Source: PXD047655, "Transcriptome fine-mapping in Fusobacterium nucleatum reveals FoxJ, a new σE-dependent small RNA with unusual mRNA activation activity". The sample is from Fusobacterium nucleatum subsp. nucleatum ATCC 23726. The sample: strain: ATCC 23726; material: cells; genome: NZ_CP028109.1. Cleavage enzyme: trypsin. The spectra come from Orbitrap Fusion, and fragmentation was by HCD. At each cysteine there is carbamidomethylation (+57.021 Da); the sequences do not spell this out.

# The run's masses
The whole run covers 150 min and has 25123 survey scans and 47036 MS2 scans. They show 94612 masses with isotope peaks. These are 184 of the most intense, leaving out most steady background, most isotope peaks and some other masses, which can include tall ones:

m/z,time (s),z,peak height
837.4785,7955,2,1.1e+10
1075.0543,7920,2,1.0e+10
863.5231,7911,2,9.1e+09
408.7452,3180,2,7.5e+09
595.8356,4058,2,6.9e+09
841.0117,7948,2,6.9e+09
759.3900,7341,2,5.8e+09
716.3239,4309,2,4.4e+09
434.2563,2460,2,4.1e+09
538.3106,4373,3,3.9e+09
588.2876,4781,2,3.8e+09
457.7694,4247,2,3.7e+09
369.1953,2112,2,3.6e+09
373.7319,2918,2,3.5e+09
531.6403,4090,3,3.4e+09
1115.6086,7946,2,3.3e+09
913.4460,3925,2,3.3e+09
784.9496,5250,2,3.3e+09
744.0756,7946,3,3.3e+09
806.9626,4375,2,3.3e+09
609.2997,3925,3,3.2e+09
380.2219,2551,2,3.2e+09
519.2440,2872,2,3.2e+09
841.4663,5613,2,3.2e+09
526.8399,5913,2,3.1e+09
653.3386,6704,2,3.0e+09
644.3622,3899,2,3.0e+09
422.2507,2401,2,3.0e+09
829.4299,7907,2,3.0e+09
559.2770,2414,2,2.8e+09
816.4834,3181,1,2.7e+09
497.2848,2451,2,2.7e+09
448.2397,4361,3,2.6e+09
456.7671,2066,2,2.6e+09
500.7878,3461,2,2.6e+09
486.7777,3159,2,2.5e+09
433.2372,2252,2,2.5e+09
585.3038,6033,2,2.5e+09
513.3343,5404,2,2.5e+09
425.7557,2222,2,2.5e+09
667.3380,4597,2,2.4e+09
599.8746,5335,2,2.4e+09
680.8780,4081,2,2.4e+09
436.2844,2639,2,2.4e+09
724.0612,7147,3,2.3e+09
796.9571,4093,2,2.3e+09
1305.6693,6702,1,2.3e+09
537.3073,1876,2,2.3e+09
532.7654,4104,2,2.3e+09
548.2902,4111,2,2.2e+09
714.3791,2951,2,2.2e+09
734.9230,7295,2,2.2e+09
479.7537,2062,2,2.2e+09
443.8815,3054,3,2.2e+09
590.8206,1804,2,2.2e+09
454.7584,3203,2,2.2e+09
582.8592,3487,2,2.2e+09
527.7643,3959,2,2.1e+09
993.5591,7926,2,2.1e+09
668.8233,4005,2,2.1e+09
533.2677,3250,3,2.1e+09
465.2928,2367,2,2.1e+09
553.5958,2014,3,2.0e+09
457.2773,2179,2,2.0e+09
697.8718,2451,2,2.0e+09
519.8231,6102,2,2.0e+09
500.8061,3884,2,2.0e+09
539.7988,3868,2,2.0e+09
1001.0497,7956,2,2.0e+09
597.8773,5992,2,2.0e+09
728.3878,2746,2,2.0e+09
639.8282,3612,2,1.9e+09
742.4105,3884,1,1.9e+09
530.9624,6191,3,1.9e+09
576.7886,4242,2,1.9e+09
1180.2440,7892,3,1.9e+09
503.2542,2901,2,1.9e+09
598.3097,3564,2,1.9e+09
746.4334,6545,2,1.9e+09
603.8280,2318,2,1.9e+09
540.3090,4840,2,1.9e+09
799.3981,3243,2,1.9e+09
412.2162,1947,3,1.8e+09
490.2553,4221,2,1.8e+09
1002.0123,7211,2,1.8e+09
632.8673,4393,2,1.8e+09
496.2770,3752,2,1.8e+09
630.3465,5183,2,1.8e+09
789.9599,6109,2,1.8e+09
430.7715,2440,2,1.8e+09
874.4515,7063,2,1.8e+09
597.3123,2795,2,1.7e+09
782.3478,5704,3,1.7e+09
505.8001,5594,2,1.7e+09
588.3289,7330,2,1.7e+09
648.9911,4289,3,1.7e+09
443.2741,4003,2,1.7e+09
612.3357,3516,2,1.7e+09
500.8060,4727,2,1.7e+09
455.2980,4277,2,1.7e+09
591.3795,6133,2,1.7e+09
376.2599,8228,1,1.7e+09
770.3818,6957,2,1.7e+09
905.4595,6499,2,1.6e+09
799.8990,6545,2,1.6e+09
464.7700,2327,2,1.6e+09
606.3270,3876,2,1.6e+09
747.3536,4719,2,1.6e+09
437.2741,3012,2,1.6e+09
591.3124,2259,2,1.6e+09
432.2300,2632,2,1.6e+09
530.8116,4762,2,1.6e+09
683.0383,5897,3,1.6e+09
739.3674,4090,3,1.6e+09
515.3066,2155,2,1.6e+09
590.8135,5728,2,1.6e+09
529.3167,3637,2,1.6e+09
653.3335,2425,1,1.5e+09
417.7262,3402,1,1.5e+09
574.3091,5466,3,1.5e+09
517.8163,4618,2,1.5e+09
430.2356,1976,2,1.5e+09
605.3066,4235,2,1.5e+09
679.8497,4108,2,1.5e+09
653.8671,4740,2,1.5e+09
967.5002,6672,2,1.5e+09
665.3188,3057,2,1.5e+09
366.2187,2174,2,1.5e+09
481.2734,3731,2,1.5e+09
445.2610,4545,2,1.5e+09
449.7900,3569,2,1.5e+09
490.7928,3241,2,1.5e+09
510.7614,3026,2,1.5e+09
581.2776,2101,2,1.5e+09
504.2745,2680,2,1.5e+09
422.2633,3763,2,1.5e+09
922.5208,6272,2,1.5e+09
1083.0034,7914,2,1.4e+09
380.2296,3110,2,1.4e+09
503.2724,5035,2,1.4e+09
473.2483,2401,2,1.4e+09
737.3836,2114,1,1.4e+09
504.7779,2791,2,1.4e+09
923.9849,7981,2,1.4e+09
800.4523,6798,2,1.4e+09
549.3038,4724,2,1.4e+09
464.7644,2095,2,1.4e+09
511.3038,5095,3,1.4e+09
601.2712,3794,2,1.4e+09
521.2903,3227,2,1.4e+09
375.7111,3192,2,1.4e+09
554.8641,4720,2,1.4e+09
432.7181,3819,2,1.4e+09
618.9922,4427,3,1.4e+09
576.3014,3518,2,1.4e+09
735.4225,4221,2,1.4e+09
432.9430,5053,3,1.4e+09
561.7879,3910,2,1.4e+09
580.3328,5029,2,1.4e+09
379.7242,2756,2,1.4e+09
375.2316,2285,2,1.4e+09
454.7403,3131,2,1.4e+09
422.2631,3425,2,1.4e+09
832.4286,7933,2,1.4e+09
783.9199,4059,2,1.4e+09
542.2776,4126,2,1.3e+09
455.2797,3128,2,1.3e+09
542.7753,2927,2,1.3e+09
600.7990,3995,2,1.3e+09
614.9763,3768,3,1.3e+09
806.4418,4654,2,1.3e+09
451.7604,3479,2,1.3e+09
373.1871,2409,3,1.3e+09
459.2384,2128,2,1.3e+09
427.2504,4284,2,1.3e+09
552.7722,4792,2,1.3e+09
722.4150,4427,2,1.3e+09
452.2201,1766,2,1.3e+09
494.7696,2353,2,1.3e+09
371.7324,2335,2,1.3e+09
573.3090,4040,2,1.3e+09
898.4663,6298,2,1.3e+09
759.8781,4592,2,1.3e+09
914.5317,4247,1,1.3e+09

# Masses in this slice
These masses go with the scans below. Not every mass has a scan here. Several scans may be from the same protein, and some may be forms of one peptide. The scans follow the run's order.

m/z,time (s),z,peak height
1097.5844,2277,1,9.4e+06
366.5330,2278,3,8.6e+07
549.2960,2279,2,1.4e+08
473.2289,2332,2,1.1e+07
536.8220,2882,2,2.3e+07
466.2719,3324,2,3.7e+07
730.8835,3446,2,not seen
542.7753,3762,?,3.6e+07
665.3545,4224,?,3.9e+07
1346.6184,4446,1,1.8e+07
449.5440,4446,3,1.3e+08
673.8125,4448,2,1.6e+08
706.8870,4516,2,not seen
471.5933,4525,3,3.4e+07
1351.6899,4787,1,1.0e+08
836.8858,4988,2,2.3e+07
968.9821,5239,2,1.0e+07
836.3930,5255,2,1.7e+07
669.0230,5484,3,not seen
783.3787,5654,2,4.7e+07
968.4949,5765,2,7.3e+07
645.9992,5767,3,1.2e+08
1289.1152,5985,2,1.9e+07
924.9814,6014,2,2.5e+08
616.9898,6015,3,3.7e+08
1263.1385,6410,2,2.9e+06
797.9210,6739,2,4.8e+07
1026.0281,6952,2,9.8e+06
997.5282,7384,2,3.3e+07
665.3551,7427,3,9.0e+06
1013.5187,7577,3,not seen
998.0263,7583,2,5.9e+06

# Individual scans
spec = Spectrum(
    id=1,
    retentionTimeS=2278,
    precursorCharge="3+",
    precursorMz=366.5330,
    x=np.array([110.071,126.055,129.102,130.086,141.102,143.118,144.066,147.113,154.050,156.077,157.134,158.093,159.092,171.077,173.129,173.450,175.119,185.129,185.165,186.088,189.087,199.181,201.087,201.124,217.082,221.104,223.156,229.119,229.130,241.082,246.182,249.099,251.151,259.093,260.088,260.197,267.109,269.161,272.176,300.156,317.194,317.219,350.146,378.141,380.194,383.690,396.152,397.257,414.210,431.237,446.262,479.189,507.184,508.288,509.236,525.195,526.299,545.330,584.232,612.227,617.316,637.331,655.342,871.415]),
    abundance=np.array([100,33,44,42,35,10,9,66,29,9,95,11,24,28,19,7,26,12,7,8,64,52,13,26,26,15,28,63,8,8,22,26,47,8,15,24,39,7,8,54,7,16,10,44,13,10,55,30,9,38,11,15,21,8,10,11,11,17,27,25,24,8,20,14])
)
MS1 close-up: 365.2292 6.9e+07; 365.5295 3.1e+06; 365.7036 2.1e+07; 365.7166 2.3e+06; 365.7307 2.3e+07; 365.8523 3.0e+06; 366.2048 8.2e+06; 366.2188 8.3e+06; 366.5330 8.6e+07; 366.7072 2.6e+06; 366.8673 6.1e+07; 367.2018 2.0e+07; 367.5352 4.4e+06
Call: IISEEEHLK (confident)
Fragment assignments:
imm H 110.071
y1 147.113
int(EEH) 396.152
a2 199.181
y1-H2O 129.102
int(EEH-H2O) 378.141
y1-NH3 130.086
y3 397.257
y2 260.197
y5 655.342
y7 871.415
int(EHL) 380.194
y4 526.299
int(EEEH) 525.195
int(EEHL) 509.236
y6-H2O²⁺ 383.690
y5-H2O 637.331
y4-H2O 508.288

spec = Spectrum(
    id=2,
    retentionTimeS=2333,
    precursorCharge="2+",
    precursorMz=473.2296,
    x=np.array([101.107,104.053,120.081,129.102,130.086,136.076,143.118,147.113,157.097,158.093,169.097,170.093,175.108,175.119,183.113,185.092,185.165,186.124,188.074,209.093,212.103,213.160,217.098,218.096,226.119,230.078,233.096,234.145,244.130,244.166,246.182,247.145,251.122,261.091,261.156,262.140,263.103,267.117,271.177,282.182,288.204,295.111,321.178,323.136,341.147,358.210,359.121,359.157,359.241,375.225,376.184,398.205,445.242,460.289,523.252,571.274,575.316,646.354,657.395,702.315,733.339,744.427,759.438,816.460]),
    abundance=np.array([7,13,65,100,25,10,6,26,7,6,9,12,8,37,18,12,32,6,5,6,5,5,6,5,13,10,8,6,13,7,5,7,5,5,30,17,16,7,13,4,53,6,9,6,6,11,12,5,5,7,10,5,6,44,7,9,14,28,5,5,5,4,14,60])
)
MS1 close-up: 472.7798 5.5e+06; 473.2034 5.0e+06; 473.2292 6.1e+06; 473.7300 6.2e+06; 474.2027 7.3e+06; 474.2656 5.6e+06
Call: KYMFNN[Deamidated]K (likely); or KYMFN[Deamidated]NK (unlikely)
The fragments leave the site open.
Fragment assignments for the first candidate:
y1-H2O 129.102
imm F 120.081
y1 147.113
y1-NH3 130.086
y2 262.140
y2-H2O 244.130
imm M 104.053
imm Y 136.076
y3 376.184
a1 101.107
y4 523.252
y3-NH3 359.157

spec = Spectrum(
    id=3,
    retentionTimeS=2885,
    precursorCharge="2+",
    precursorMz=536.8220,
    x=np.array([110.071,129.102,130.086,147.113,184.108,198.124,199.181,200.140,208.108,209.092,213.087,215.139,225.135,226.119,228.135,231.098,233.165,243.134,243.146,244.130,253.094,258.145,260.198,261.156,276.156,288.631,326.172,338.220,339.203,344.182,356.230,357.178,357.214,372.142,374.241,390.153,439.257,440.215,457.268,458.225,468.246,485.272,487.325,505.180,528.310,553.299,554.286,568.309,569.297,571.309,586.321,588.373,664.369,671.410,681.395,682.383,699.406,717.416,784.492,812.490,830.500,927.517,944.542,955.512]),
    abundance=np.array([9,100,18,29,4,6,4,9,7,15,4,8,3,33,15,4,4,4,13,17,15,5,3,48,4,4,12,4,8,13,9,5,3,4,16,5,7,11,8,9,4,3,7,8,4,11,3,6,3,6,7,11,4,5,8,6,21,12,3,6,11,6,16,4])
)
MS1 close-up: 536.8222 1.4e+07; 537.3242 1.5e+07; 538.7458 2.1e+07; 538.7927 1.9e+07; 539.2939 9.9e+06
Call: KNIETLINK (confident)
Fragment assignments:
y1-H2O 129.102
y2 261.156
b2-NH3 226.119
y1 147.113
b6 699.406
y1-NH3 130.086
y2-NH3 244.130
y3 374.241
y8 944.542
int(NI) 228.135
b2 243.146
int(IET) 344.182
int(IET-H2O) 326.172
y6 717.416
y7 830.500
y5 588.373
int(NI-CO) 200.140
int(NIET) 458.225
b3 356.230
b6-H2O 681.395
b3-NH3 339.203
int(TL) 215.139
int(IETL) 457.268
b5 586.321
y4 487.325
y8-NH3 927.517
b7 812.490
b5-H2O 568.309
b6-NH3 682.383
int(NIE) 357.178
a6 671.410
parent-NH3²⁺ 528.310
b3-H2O 338.220
int(ET) 231.098
b4-NH3 468.246
int(IE) 243.134
int(ET-H2O) 213.087
a7 784.492
b4 485.272
b5-NH3 569.297
y3-NH3 357.214
b2-H2O 225.135

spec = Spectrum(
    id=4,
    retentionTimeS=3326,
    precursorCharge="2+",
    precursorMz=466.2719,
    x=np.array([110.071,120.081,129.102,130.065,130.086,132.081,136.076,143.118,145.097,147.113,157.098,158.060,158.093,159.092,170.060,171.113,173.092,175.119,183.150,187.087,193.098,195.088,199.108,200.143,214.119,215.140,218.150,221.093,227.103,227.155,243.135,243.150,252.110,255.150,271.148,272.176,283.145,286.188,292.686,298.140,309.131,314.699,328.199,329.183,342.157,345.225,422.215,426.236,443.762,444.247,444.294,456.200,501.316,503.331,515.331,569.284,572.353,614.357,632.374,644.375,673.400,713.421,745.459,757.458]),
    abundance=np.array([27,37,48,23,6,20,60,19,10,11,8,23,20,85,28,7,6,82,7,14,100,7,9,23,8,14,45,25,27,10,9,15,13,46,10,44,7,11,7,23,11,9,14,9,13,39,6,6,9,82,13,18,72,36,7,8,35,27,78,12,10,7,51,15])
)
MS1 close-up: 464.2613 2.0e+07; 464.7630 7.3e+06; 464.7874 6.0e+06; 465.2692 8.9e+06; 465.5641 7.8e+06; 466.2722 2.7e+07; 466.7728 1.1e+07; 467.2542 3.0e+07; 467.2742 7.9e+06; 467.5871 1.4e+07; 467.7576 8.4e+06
Call: WLESLKR (confident)
Fragment assignments:
imm W 159.092
y1 175.119
y5 632.374
y6 745.459
a2 272.176
y4 503.331
y5-H2O 614.357
y1-NH3 158.093
y2-NH3 286.188
Another precursor seems to contribute: FGHNIGTTAGVGIR, 3+, precursor 467.25. Ions: b3 342.157, y3 345.225, y4 444.294, b4 456.200, y5 501.316, b5 569.284, y6 572.353, y7 673.400

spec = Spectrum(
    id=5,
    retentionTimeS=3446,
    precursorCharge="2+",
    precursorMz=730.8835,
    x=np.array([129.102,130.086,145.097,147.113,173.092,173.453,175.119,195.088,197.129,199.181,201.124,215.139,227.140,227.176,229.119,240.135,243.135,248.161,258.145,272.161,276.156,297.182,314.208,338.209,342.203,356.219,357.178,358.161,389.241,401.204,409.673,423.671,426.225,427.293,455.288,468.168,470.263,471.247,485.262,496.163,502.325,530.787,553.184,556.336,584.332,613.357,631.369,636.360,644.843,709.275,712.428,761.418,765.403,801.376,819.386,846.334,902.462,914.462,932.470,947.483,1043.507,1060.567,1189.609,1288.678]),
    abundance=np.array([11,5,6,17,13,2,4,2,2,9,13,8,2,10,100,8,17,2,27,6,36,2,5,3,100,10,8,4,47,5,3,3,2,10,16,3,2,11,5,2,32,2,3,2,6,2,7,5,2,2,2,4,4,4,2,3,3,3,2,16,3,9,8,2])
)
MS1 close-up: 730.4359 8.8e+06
Call: TAVEIGELRETDK (confident)
Fragment assignments:
y1 147.113
y8 947.483
b2 173.092
y1-H2O 129.102
y9 1060.567
y10 1189.609
b3 272.161
a2 145.097
b4 401.204
y1-NH3 130.086
y6 761.418
y11 1288.678
y11²⁺ 644.843
y9²⁺ 530.787

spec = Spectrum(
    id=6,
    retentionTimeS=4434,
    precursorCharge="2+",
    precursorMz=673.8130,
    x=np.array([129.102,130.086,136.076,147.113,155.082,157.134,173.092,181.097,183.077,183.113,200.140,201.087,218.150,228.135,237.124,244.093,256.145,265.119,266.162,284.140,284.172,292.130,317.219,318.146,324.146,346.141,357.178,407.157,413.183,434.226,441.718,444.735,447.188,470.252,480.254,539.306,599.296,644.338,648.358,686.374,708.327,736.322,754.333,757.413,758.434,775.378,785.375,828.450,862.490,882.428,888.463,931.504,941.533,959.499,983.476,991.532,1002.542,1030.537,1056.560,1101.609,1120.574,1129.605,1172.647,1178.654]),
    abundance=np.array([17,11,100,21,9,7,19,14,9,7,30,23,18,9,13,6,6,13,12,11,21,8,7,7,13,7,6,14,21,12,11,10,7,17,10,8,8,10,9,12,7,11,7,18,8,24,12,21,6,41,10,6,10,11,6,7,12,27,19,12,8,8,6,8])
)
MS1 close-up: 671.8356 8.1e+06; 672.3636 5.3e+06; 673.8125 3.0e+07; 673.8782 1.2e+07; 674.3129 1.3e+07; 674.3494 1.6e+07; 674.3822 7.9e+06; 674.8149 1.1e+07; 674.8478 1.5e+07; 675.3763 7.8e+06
Call: EAYTPWEWHK (confident)
Fragment assignments:
imm Y 136.076
y6 882.428
b2 201.087
y2 284.172
y1 147.113
int(PWE) 413.183
a2 173.092
y3 470.252
y1-H2O 129.102
y5 785.375
y2-H2O 266.162
int(PWEWH) 736.322
y6²⁺ 441.718
y1-NH3 130.086
b2-H2O 183.077
y4 599.296
b4-H2O 447.188
b3-H2O 346.141
y7 983.476
Another precursor seems to contribute: YQDLAAFGHIGR, 2+, precursor 674.34. Ions: b2 292.130, b3 407.157, y5 539.306, y6 686.374, y7 757.413, y8 828.450, y9 941.533, y10 1056.560

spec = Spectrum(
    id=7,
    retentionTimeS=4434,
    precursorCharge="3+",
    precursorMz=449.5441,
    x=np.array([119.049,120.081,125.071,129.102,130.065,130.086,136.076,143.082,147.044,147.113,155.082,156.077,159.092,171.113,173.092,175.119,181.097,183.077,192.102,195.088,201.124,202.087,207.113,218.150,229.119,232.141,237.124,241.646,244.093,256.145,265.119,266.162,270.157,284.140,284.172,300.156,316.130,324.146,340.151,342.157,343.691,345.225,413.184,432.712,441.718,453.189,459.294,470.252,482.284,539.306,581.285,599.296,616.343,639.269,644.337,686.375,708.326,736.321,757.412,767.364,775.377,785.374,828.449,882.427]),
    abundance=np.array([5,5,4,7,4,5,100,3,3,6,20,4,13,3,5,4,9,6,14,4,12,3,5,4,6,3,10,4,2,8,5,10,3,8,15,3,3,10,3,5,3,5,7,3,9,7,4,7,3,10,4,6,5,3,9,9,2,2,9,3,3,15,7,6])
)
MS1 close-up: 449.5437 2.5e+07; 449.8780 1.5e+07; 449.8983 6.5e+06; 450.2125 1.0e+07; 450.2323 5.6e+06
Same neutral mass as scan 6, in a different charge state and at about the same time. Recurring here: that scan's y1, y2, y3, y4, y5, y6 and y6²⁺.
Call: EAYTPWEWHK (confident)
Fragment assignments:
imm Y 136.076
y2 284.172
y5 785.374
imm W 159.092
y2-H2O 266.162
int(YT-CO) 237.124
int(WH) 324.146
y6²⁺ 441.718
int(PW-CO) 256.145
int(PW) 284.140
y3 470.252
int(PWE) 413.184
y1-H2O 129.102
int(EWH) 453.189
y1 147.113
b2-H2O 183.077
y4 599.296
y6 882.427
y1-NH3 130.086
int(YT) 265.119
a2 173.092
y4-H2O 581.285
int(WE) 316.130
int(WEWH) 639.269
y5-H2O 767.364
y6-H2O²⁺ 432.712
int(PWEWH) 736.321
Another precursor seems to contribute: YQDLAAFGHIGR, 3+, precursor 449.90. Ions: y1 175.119, y2 232.141, y3 345.225, y4 482.284, y5 539.306, y6 686.375, y7 757.412, y8 828.449

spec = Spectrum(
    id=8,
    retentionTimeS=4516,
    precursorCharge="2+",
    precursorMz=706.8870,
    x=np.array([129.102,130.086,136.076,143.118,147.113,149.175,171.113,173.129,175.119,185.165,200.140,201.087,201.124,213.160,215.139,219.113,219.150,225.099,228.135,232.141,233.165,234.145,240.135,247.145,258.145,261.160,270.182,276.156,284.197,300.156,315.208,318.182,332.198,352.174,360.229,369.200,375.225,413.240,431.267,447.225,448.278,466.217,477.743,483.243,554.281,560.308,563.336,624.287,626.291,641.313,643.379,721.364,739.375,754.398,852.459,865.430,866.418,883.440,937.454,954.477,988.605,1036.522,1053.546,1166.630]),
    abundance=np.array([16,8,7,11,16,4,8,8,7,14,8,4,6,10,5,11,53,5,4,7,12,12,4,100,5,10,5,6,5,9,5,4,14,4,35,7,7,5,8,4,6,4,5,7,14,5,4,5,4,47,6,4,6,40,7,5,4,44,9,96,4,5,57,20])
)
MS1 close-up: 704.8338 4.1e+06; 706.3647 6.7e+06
Call: VFIVAEISANHGR (confident)
Fragment assignments:
b2 247.145
y9 954.477
y10 1053.546
a2 219.150
y6 641.313
y8 883.440
y7 754.398
b3 360.229
y11 1166.630
int(IV-CO) 185.165
y5 554.281
int(FI-CO) 233.165
int(VA-CO) 143.118
int(FI) 261.160
int(IV) 213.160
int(VAE) 300.156
y9-NH3 937.454
int(VA) 171.113
int(IS-CO) 173.129
int(FIVA) 431.267
y1 175.119
y2 232.141
y4 483.243
y3 369.200
int(IS) 201.124
y8-H2O 865.430
y9²⁺ 477.743
int(IVAE) 413.240
y6-NH3 624.287
y10-NH3 1036.522
int(IVA) 284.197
y8-NH3 866.418
int(AE) 201.087
y3-NH3 352.174
y4-NH3 466.217

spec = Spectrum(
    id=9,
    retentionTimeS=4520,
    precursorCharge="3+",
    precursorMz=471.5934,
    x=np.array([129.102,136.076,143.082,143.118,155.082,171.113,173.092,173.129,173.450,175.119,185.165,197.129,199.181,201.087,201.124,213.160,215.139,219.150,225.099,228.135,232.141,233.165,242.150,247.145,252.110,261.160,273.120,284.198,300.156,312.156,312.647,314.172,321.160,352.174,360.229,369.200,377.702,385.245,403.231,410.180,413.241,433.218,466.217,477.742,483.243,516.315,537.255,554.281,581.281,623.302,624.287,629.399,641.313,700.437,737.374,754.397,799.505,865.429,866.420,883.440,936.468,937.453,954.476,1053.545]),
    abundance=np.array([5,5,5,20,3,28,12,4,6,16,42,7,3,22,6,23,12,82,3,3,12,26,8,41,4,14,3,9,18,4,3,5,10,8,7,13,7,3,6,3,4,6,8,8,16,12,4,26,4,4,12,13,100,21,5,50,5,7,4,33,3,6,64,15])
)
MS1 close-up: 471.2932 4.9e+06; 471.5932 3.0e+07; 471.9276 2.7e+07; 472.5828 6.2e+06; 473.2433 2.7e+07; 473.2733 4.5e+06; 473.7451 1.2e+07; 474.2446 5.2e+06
Same neutral mass as scan 8, in a different charge state and at about the same time. Shared peaks include scan 8's y4, y5, y6, y7, y8, y9, y9²⁺ and y10.
Call: VFIVAEISANHGR (confident)
Fragment assignments:
y6 641.313
a2 219.150
y9 954.476
y7 754.397
int(IV-CO) 185.165
b2 247.145
y8 883.440
int(VA) 171.113
y5 554.281
int(FI-CO) 233.165
int(IV) 213.160
int(AE) 201.087
int(VA-CO) 143.118
int(VAE) 300.156
y1 175.119
y4 483.243
y10 1053.545
int(FI) 261.160
y3 369.200
int(AE-CO) 173.092
y6-NH3 624.287
y2 232.141
y6²⁺ 321.160
int(IVA) 284.198
y3-NH3 352.174
y9²⁺ 477.742
y4-NH3 466.217
y7²⁺ 377.702
y8-H2O 865.429
b3 360.229
y8-H2O²⁺ 433.218
y9-NH3 937.453
int(IS) 201.124
y7-NH3 737.374
int(AEI) 314.172
y6-H2O 623.302
int(IVAE) 413.241
y8-NH3 866.420
y5-NH3 537.255
y6-H2O²⁺ 312.156
int(IS-CO) 173.129
int(NH) 252.110
int(SAN) 273.120
int(SANH) 410.180
y6-NH3²⁺ 312.647
y9-H2O 936.468

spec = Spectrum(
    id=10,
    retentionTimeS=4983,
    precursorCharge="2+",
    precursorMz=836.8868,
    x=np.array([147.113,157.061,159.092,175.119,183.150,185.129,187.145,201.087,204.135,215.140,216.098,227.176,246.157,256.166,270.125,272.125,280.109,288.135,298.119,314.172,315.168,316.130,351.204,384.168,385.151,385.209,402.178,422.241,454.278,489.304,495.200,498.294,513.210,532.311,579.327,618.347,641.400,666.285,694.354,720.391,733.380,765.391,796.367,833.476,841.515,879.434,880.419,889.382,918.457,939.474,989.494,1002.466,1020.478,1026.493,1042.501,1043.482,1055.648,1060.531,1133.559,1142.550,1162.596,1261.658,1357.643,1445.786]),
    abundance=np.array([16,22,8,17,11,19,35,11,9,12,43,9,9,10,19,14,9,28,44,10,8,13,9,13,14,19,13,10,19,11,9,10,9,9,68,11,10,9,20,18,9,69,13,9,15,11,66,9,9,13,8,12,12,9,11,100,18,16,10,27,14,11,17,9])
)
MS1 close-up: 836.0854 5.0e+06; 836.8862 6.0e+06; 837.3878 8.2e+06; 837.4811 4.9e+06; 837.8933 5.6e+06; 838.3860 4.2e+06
Call: EWSQVYN[Deamidated]ADFSVAR (confident)
Fragment assignments:
y9 1043.482
y7 765.391
y5 579.327
y8 880.419
b2-H2O 298.119
int(SQ) 216.098
a2 288.135
y10 1142.550
y6 694.354
y12 1357.643
y1 175.119
b3-H2O 385.151
b2 316.130
int(WSQ-H2O) 384.168
int(WSQ) 402.178
b4-H2O 513.210
y2 246.157
imm W 159.092
int(SQV) 315.168

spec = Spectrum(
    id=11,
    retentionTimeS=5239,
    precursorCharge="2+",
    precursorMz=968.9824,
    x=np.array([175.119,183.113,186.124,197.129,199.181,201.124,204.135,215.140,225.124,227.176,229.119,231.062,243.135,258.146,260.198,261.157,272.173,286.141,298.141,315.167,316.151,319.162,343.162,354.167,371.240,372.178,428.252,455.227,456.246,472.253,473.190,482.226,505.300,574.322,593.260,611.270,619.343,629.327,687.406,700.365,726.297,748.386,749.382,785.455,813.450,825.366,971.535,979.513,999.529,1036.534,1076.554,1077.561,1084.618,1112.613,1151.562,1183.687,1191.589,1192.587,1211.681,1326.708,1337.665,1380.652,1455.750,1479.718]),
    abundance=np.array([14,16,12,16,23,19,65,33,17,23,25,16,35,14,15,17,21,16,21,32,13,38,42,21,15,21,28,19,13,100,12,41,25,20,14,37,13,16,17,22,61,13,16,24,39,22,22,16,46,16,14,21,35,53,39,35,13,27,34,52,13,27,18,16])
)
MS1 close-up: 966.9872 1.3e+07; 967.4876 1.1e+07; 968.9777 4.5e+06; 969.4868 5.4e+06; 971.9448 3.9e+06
Call: LTREEAIWLVN[Deamidated]EYDGK (confident)
Fragment assignments:
y2 204.135
y6 726.297
b9 1112.613
b11 1326.708
b8 999.529
y4 482.226
b7 813.450
y3 319.162
y5 611.270
a10 1183.687
a9 1084.618
b10 1211.681
b2 215.140
a7 785.455
b6 700.365
a8 971.535
y7 825.366
b12 1455.750
b2-H2O 197.129
b5 629.327
b3 371.240
y5-H2O 593.260
y2-H2O 186.124

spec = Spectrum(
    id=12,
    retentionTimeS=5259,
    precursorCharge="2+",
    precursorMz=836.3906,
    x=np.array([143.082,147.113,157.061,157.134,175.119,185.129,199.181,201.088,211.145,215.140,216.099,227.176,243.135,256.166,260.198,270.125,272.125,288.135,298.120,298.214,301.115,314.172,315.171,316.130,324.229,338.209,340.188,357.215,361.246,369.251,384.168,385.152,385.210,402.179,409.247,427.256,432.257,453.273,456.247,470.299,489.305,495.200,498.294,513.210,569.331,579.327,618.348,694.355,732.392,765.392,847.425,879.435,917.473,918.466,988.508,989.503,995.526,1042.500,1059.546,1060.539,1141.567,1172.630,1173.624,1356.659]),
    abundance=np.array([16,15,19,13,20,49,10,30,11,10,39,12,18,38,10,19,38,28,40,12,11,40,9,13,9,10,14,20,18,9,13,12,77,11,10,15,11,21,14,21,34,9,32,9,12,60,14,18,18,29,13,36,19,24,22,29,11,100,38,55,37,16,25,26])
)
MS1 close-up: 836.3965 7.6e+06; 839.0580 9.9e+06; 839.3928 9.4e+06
Against scan 10, this peptide measures about 0.99 Da lighter. Shared peaks include that scan's b2, y1, y5, y6 and y7. Shifted by that mass: scan 10's y8 to 879.435, y9 to 1042.500, y10 to 1141.567, y12 to 1356.659.
Call: EWSQVYNADFSVAR (confident)
Fragment assignments:
y9 1042.500
y5 579.327
b2-H2O 298.120
y10 1141.567
y8 879.435
y7 765.392
a2 288.135
y12 1356.659
y1 175.119
y6 694.355
b2 316.130
int(WSQ-H2O) 384.168
b3-H2O 385.152
int(NAD) 301.115
int(WSQ) 402.179
y4 432.257
b4-H2O 513.210

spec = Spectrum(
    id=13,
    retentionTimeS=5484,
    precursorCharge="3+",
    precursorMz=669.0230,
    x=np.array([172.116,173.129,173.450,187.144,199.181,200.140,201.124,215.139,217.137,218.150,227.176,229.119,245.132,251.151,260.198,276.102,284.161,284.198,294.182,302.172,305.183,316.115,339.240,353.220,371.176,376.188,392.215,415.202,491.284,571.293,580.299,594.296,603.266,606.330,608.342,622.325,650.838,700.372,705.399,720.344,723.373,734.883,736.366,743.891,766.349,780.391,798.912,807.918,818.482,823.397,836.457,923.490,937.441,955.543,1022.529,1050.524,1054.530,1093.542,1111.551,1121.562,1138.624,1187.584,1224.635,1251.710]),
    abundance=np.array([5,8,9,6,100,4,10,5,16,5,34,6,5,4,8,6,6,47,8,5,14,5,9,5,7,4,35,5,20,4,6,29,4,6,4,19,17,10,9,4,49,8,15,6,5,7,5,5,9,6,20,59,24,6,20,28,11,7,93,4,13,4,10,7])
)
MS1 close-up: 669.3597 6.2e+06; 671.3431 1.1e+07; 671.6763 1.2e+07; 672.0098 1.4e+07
Call: RYTSLDSNLHIVSQMLK (confident)
Fragment assignments:
b10²⁺ 594.296
b9 1050.524
b8 937.441
a9 1022.529
b11²⁺ 650.838
b6 736.366
b12²⁺ 700.372
y6 705.399
y7 818.482
y2 260.198
b13-H2O²⁺ 734.883
b13²⁺ 743.891
int(TSL-H2O) 284.161
y8 955.543
y5 606.330
b7 823.397
int(TSL) 302.172
b14-H2O²⁺ 798.912
b14²⁺ 807.918
b10 1187.584
Another precursor seems to contribute: LLGMSITMVSSAK, 2+, precursor 669.36. Ions: y2 218.150, b2 227.176, b3 284.198, y3 305.183, y4 392.215, y5 491.284, y6 622.325, y7 723.373, y8 836.457, y9 923.490, y10 1054.530, y11 1111.551, y12 1224.635

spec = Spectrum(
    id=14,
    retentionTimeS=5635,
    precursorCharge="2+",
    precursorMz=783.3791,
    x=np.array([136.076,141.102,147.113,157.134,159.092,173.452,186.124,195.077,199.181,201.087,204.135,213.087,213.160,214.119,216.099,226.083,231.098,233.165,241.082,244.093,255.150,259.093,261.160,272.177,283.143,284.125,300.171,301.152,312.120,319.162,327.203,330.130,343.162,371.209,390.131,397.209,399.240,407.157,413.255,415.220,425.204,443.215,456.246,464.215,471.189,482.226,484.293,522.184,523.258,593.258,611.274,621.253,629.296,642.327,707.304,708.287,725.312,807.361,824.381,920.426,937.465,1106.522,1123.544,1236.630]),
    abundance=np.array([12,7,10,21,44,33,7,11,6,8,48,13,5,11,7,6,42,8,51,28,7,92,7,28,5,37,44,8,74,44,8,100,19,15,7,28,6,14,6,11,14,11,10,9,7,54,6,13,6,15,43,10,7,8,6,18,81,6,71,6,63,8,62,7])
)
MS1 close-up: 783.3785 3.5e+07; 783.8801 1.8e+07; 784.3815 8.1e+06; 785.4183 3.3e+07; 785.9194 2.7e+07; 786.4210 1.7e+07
Against scan 11, this peptide measures about 371.21 Da lighter. Shared peaks include that scan's y2, y3, y4 and y5.
Call: EEAIWLVNEYDGK (confident)
Fragment assignments:
b3 330.130
b2 259.093
y6 725.312
b3-H2O 312.120
y7 824.381
y8 937.465
y9 1123.544
y4 482.226
b2-H2O 241.082
y2 204.135
y3 319.162
int(IW) 300.171
imm W 159.092
y5 611.274
a2 231.098
int(IW-CO) 272.177
int(NE) 244.093
int(VNE) 343.162
y6-NH3 708.287
int(AIW) 371.209
y5-H2O 593.258
int(NEY) 407.157
b4-H2O 425.204
int(NEYD) 522.184
imm Y 136.076
int(VN) 214.119
a4 415.220
b4 443.215
y1 147.113
int(LVNE) 456.246
y4-H2O 464.215
int(EA) 201.087
y3-H2O 301.152
y9-NH3 1106.522
int(LVN) 327.203
b5 629.296
y2-H2O 186.124
int(NE-CO) 216.099
y10 1236.630
int(WLV) 399.240
int(NE-H2O) 226.083
y7-NH3 807.361
y6-H2O 707.304
int(AIWL) 484.293
int(IWL) 413.255
int(LV) 213.160

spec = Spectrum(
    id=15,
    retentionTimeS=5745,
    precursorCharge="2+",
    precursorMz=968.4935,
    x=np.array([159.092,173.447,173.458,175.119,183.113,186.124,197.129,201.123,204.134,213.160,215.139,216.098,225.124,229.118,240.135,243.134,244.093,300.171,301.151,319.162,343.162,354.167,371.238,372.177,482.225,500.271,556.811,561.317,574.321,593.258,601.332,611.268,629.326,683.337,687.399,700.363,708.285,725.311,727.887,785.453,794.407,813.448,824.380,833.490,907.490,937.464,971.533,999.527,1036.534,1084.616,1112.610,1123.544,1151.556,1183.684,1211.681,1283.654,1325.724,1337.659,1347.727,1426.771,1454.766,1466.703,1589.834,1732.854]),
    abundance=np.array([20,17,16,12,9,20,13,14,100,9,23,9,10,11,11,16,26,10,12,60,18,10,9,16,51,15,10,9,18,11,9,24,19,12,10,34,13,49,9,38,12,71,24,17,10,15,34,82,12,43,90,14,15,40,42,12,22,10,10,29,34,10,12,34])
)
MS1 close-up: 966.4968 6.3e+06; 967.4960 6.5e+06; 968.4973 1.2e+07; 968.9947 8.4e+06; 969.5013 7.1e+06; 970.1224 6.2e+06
Compared with scan 11, this peptide measures about 0.98 Da lighter. Recurring here: scan 11's b7, b8, b9, b10, y2, y3, y4 and y5. Shifted by that mass: that scan's b11 to 1325.724, b12 to 1454.766, y6 to 725.311, y7 to 824.380.
Call: LTREEAIWLVNEYDGK (confident)
Fragment assignments:
y2 204.134
b9 1112.610
b8 999.527
b7 813.448
y3 319.162
y4 482.225
y6 725.311
a9 1084.616
b10 1211.681
a10 1183.684
a7 785.453
b6 700.363
b12 1454.766
a8 971.533
b14 1732.854
a12 1426.771
int(NE) 244.093
y7 824.380
y5 611.268
b2 215.139
b11 1325.724
y2-H2O 186.124
imm W 159.092
b5 629.326
int(VNE) 343.162
b8²⁺ 500.271
y8 937.464
y9 1123.544
y6-NH3 708.285
b2-H2O 197.129
y3-H2O 301.151
b6-NH3 683.337
y5-H2O 593.258
b9²⁺ 556.811
int(IW) 300.171
a5 601.332
int(NE-CO) 216.098
b3 371.238
int(LV) 213.160
b12²⁺ 727.887

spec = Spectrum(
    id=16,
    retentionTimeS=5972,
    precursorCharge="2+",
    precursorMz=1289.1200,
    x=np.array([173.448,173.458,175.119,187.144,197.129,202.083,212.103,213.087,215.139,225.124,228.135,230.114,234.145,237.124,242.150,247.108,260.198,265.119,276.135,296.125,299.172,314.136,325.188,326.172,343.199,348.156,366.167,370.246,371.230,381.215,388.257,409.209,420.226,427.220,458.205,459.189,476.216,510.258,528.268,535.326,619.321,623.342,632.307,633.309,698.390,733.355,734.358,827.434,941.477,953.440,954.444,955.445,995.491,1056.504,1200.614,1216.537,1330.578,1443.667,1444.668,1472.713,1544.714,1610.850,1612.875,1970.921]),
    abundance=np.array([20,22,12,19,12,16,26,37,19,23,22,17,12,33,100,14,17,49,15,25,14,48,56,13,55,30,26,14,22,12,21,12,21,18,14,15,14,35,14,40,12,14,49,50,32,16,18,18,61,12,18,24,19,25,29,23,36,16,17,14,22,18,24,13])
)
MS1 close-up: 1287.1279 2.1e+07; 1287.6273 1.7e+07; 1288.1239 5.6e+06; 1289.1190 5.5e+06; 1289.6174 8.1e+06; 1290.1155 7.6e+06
Call: IQTYTPDTLTLNCN[Deamidated]NEYFQIK (probable)
Fragment assignments:
b2 242.150
y7 941.477
b3-H2O 325.188
b3 343.199
int(TPD) 314.136
y4 535.326
y10 1330.578
y5 698.390
int(TYT-H2O) 348.156
int(TYT) 366.167
int(TPD-H2O) 296.125
y8 1056.504
b2-NH3 225.124
y9 1216.537
y12 1544.714
y3-NH3 371.230
y3 388.257
y6 827.434
int(PDTL) 427.220
y2 260.198
y11+i 1444.668
y11 1443.667
y3-H2O 370.246
int(PDTLT) 528.268
b3-NH3 326.172
y16 1970.921

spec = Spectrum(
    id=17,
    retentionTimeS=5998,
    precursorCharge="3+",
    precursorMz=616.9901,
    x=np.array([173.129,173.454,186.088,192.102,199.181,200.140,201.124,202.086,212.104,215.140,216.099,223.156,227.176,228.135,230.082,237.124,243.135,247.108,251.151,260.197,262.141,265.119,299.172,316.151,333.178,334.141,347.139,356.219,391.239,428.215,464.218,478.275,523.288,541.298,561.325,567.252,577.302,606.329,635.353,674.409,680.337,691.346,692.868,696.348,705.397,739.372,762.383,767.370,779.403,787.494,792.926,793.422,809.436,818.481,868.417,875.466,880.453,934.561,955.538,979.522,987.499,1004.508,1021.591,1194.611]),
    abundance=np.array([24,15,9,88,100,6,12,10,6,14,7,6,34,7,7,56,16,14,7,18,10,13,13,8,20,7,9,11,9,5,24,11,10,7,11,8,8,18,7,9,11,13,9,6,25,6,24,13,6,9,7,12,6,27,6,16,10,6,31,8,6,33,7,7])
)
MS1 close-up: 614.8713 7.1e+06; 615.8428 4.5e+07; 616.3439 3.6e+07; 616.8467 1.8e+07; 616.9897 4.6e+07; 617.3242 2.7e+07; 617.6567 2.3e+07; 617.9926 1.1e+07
Against scan 13, the neutral mass is about 156.10 Da lighter. Shared peaks include that scan's y2, y5, y6, y7 and y8.
Call: YTSLDSNLHIVSQMLK (confident)
Fragment assignments:
a2 237.124
y8 955.538
y7 818.481
y6 705.397
y5 606.329
y2 260.197
b2-H2O 247.108
b2 265.119
y14²⁺+i 793.422
y8²⁺ 478.275
y3 391.239
y12²⁺ 692.868
int(SQM) 347.139
int(SLD) 316.151
b3-H2O 334.141
y14²⁺ 792.926
y11²⁺ 635.353
Another precursor seems to contribute: LIELANLMADK, 2+, precursor 615.84. Ions: b2 227.176, y2 262.141, y3 333.178, b3 356.219, y4 464.218, y5 577.302, y6 691.346, y7 762.383, y8 875.466, y9 1004.508

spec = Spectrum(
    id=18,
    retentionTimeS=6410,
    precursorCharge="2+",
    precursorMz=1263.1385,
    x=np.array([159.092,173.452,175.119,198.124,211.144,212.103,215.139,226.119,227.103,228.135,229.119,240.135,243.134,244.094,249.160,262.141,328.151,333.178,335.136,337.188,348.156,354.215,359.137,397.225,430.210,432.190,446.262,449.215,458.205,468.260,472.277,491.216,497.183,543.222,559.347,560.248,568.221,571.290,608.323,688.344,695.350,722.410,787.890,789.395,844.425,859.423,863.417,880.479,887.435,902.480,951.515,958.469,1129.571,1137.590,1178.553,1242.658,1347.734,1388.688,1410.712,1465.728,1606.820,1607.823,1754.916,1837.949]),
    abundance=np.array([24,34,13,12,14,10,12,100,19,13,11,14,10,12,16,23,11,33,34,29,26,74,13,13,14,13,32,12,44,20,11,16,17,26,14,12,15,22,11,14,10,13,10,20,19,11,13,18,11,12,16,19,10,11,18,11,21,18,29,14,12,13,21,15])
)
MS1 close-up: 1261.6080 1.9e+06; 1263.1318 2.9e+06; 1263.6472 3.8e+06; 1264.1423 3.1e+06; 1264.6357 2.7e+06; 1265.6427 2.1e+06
Call: YGNPQKPTEYPLWASAYIIADK (confident)
Fragment assignments:
int(PQK) 354.215
b3 335.136
y3 333.178
y4 446.262
b5-NH3 543.222
imm W 159.092
y2 262.141
y12 1347.734
int(NPQK) 468.260
b12 1388.688
y8 880.479
b10 1178.553
int(PTEY) 491.216
y9 951.515
y16 1837.949
b6 688.344
y5 559.347
y6 722.410
int(PLW) 397.225
b4 432.190
b5 560.248
int(PTE) 328.151
y10 1137.590
b13²⁺ 787.890

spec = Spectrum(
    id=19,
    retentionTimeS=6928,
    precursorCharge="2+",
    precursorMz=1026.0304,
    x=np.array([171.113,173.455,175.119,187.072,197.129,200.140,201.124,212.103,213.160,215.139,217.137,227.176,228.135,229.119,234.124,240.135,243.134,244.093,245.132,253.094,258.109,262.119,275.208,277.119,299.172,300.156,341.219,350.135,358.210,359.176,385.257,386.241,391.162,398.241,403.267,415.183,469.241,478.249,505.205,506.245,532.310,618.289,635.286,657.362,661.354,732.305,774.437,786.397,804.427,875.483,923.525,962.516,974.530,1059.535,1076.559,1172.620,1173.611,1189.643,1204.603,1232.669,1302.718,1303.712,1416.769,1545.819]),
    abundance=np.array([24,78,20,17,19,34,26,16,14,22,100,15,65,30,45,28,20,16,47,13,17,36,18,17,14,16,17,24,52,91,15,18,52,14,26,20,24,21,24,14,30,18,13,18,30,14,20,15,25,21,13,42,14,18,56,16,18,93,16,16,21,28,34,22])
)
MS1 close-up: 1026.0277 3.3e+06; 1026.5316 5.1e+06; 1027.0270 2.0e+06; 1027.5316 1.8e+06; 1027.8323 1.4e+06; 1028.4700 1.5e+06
Call: MINFENILNSTLEEQKK (confident)
Fragment assignments:
a2 217.137
y10 1189.643
b3 359.176
int(IN) 228.135
y9 1076.559
int(NFE) 391.162
b2 245.132
int(NF-CO) 234.124
y8 962.516
int(NF) 262.119
y12 1416.769
int(IN-CO) 200.140
y4 532.310
y5 661.354
y11+i 1303.712
y3 403.267
int(NFEN) 505.205
int(TL) 215.139
y13 1545.819
y11 1302.718
a4 478.249
y7 875.483
y6 774.437
int(LE) 243.134
int(TL-H2O) 197.129
y3-NH3 386.241
y9-NH3 1059.535
y2 275.208
int(EQ) 258.109
int(NIL) 341.219
int(FE) 277.119
y10-NH3 1172.620
int(EN) 244.093
y3-H2O 385.257
int(IL) 227.176
b4 506.245
b6-NH3 732.305
b5 635.286
Another precursor seems to contribute: AVLNIYNLAGEQTGTVEVNDAVFGIEPNK, 3+, precursor 1025.86. Ions: b2 171.113, y3 358.210, b4 398.241, y6 657.362, y7 804.427, y9 974.530

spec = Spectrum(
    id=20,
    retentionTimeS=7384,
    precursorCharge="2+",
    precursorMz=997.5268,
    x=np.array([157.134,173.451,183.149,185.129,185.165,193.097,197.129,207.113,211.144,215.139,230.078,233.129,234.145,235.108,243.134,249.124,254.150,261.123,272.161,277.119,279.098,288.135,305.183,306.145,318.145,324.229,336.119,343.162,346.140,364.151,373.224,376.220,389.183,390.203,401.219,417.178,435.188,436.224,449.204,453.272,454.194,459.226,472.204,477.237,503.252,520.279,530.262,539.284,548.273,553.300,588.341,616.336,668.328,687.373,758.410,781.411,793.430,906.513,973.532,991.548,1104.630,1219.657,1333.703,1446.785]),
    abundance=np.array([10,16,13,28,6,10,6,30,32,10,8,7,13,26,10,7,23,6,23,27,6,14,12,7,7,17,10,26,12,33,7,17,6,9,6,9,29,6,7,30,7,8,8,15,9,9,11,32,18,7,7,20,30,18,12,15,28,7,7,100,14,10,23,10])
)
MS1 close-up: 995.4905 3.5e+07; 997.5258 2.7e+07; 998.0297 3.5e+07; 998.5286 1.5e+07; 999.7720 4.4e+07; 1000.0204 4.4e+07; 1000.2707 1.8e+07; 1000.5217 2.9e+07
Call: IASFEINDIPLIEYAASK (confident)
Fragment assignments:
y9 991.548
int(SFE) 364.151
int(IP) 211.144
y5 539.284
int(SF-CO) 207.113
int(PLIE) 453.272
y6 668.328
int(ASFE) 435.188
b2 185.129
int(FE) 277.119
int(IND) 343.162
int(SF) 235.108
b3-H2O 254.150
y12 1333.703
b3 272.161
int(PLIEY) 616.336
b5 548.273
int(PLIEYA) 687.373
int(IPL) 324.229
y4 376.220
y7 781.411
int(SFEI) 477.237
y10 1104.630
int(ASF-H2O) 288.135
y2 234.145
int(IP-CO) 183.149
y3 305.183
int(SFE-H2O) 346.140
b5-H2O 530.262
a2 157.134
y13 1446.785
y11 1219.657
int(EI-CO) 215.139
int(EI) 243.134
int(FEI) 390.203
a5 520.279
int(ND) 230.078
int(EIND) 472.204
y9-H2O 973.532
int(FE-CO) 249.124
int(ASF) 306.145
b4-H2O 401.219

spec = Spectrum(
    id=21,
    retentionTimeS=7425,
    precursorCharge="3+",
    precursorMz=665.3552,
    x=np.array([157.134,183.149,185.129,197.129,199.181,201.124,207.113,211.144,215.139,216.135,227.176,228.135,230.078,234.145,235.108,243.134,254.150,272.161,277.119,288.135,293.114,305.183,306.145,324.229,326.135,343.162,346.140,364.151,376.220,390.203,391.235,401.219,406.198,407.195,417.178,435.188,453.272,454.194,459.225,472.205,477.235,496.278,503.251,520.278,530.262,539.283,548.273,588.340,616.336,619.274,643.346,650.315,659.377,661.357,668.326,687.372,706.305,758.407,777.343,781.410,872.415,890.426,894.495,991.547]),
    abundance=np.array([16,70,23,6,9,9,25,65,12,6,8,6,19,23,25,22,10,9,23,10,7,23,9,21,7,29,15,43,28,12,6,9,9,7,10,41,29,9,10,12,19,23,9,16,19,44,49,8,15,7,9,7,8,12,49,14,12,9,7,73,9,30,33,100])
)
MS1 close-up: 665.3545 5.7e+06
The same neutral mass as scan 20, at another charge. The peaks in common include scan 20's b5, y2, y3, y4, y5, y6, y7 and y9.
Call: IASFEINDIPLIEYAASK (confident)
Fragment assignments:
y9 991.547
y7 781.410
int(IP-CO) 183.149
int(IP) 211.144
b5 548.273
y6 668.326
y5 539.283
int(SFE) 364.151
int(ASFE) 435.188
y8 894.495
b8 890.426
int(PLIE) 453.272
int(IND) 343.162
y4 376.220
int(SF) 235.108
int(SF-CO) 207.113
y9²⁺ 496.278
y2 234.145
int(FE) 277.119
b2 185.129
y3 305.183
int(EI) 243.134
int(IPL) 324.229
b5-H2O 530.262
int(ND) 230.078
int(SFEI) 477.235
a5 520.278
a2 157.134
int(PLIEY) 616.336
int(SFE-H2O) 346.140
int(PLIEYA) 687.372
int(EIND) 472.205
b6 661.357
int(EI-CO) 215.139
int(FEI) 390.203
b3-H2O 254.150
int(ASF-H2O) 288.135
int(LI-CO) 199.181
b3 272.161
int(IEY) 406.198
b6-H2O 643.346
b4-H2O 401.219
int(ASF) 306.145
b8-H2O 872.415
int(LI) 227.176
y6-H2O 650.315
int(EY) 293.114
y2-H2O 216.135
int(IN) 228.135

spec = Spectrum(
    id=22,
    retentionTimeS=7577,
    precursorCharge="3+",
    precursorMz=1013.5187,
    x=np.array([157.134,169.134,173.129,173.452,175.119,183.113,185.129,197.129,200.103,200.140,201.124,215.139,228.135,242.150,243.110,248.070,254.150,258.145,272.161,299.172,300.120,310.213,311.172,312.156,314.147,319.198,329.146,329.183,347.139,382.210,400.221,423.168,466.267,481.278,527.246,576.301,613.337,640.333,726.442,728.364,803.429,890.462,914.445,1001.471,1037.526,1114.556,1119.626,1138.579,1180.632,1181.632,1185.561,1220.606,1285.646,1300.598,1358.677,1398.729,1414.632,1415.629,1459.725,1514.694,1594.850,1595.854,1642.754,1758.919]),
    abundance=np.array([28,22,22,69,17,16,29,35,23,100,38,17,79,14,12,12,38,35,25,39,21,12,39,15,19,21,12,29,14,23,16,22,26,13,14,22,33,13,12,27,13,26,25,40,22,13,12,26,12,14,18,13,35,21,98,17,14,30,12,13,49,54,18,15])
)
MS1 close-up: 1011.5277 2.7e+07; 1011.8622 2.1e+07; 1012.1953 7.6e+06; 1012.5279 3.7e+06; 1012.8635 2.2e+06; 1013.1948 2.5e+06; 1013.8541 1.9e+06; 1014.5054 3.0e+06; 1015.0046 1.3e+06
Call: NIAQNPDSINLTYPVIFTFSNLGKDEK (probable)
Fragment assignments:
a2 200.140
b2 228.135
y14+i 1595.854
y14 1594.850
int(NLT-H2O) 311.172
b3 299.172
y11 1285.646
y2-H2O 258.145
int(NLT) 329.183
y8 890.462
y10 1138.579
y5 576.301
y9 1037.526
int(PDS) 300.120
int(AQN) 314.147
y12 1398.729
int(PDSIN) 527.246
int(PDSINL) 640.333
y7 803.429
int(PVI) 310.213

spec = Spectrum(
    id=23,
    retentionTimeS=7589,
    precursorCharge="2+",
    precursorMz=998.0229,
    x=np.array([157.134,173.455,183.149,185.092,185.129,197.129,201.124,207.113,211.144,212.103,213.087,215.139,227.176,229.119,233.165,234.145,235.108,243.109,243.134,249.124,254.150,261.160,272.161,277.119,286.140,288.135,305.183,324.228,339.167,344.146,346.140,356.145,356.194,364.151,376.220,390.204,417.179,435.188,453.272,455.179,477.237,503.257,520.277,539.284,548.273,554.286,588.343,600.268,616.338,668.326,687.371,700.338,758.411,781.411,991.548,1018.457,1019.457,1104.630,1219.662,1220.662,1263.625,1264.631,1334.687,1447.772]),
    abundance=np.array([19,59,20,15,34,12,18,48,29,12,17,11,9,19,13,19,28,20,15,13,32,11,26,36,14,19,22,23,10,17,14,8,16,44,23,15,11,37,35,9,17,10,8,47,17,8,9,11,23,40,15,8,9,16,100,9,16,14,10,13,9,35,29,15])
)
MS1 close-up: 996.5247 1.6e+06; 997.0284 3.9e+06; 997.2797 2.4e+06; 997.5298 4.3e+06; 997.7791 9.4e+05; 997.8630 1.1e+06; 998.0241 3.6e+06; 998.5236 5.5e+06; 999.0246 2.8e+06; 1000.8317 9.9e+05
Compared with scan 21, this peptide measures about 0.99 Da heavier. Shared peaks include scan 21's b5, y2, y3, y4, y5, y6, y7 and y9.
Call: IASFEIN[Deamidated]DIPLIEYAASK (confident)
Fragment assignments:
y9 991.548
y5 539.284
int(SFE) 364.151
y6 668.326
int(ASFE) 435.188
int(PLIE) 453.272
b2 185.129
b3-H2O 254.150
y12 1334.687
b3 272.161
int(IPL) 324.228
y4 376.220
int(PLIEY) 616.338
y3 305.183
y2 234.145
a2 157.134
int(SFEI) 477.237
int(IN[Deamidated]D) 344.146
b5 548.273
y7 781.411
y13 1447.772
int(FEI) 390.204
int(PLIEYA) 687.371
int(SFE-H2O) 346.140
y10 1104.630
y11+i 1220.662
y11 1219.662
a5 520.277

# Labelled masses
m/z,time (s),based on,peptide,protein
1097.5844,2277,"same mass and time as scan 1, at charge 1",IISEEEHLK,pseI
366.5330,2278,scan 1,IISEEEHLK,pseI
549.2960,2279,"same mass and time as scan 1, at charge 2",IISEEEHLK,pseI
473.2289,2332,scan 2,KYMFNN[Deamidated]K (site uncertain),pseI
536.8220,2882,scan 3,KNIETLINK,N-acetyl sugar amidotransferase (D5RFF6)
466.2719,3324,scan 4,WLESLKR,pseI
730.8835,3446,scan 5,TAVEIGELRETDK,"Efflux transporter, RND family, MFP subunit (D5RFV3)"
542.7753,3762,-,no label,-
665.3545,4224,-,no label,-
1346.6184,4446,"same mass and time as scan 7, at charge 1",EAYTPWEWHK,pseI
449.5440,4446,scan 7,EAYTPWEWHK,pseI
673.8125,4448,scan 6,EAYTPWEWHK,pseI
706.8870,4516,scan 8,VFIVAEISANHGR,pseI
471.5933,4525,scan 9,VFIVAEISANHGR,pseI
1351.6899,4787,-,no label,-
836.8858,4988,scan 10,EWSQVYN[Deamidated]ADFSVAR,N-acetyl sugar amidotransferase (D5RFF6)
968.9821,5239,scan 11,LTREEAIWLVN[Deamidated]EYDGK,N-acetyl sugar amidotransferase (D5RFF6)
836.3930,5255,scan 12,EWSQVYNADFSVAR,N-acetyl sugar amidotransferase (D5RFF6)
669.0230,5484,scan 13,RYTSLDSNLHIVSQMLK,N-acetyl sugar amidotransferase (D5RFF6)
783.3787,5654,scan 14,EEAIWLVNEYDGK,N-acetyl sugar amidotransferase (D5RFF6)
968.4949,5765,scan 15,LTREEAIWLVNEYDGK,N-acetyl sugar amidotransferase (D5RFF6)
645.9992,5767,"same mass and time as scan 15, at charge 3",LTREEAIWLVNEYDGK,N-acetyl sugar amidotransferase (D5RFF6)
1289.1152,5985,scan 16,IQTYTPDTLTLNCN[Deamidated]NEYFQIK,pseI
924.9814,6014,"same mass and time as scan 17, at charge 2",YTSLDSNLHIVSQMLK,N-acetyl sugar amidotransferase (D5RFF6)
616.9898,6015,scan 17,YTSLDSNLHIVSQMLK,N-acetyl sugar amidotransferase (D5RFF6)
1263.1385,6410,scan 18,YGNPQKPTEYPLWASAYIIADK,N-acetyl sugar amidotransferase (D5RFF6)
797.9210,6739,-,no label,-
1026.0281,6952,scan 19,MINFENILNSTLEEQKK,pseI
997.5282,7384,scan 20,IASFEINDIPLIEYAASK,pseI
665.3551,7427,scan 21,IASFEINDIPLIEYAASK,pseI
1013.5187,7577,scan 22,NIAQNPDSINLTYPVIFTFSNLGKDEK,"Efflux transporter, RND family, MFP subunit (D5RFV3)"
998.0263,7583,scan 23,IASFEIN[Deamidated]DIPLIEYAASK,pseI

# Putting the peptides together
- Scans 1, 2, 4, 6, 7, 8, 9, 16, 19, 20, 21 and 23: 8 peptides of Pseudaminic acid synthase (pseI, D5RFF8). These scans cover residues 1-17, 29-51, 171-183, 205-225, 241-250 and 286-303 of its 508 residues.
- Scans 3, 10, 11, 12, 13, 14, 15, 17 and 18: 7 peptides of N-acetyl sugar amidotransferase (HMPREF0397_1941, D5RFF6). These scans cover residues 103-111, 136-157, 240-253, 271-287 and 309-324 of its 374 residues.
- Scans 5 and 22: 2 peptides of Efflux transporter, RND family, MFP subunit (HMPREF0397_2088, D5RFV3). These scans cover residues 238-264 and 311-323 of its 357 residues.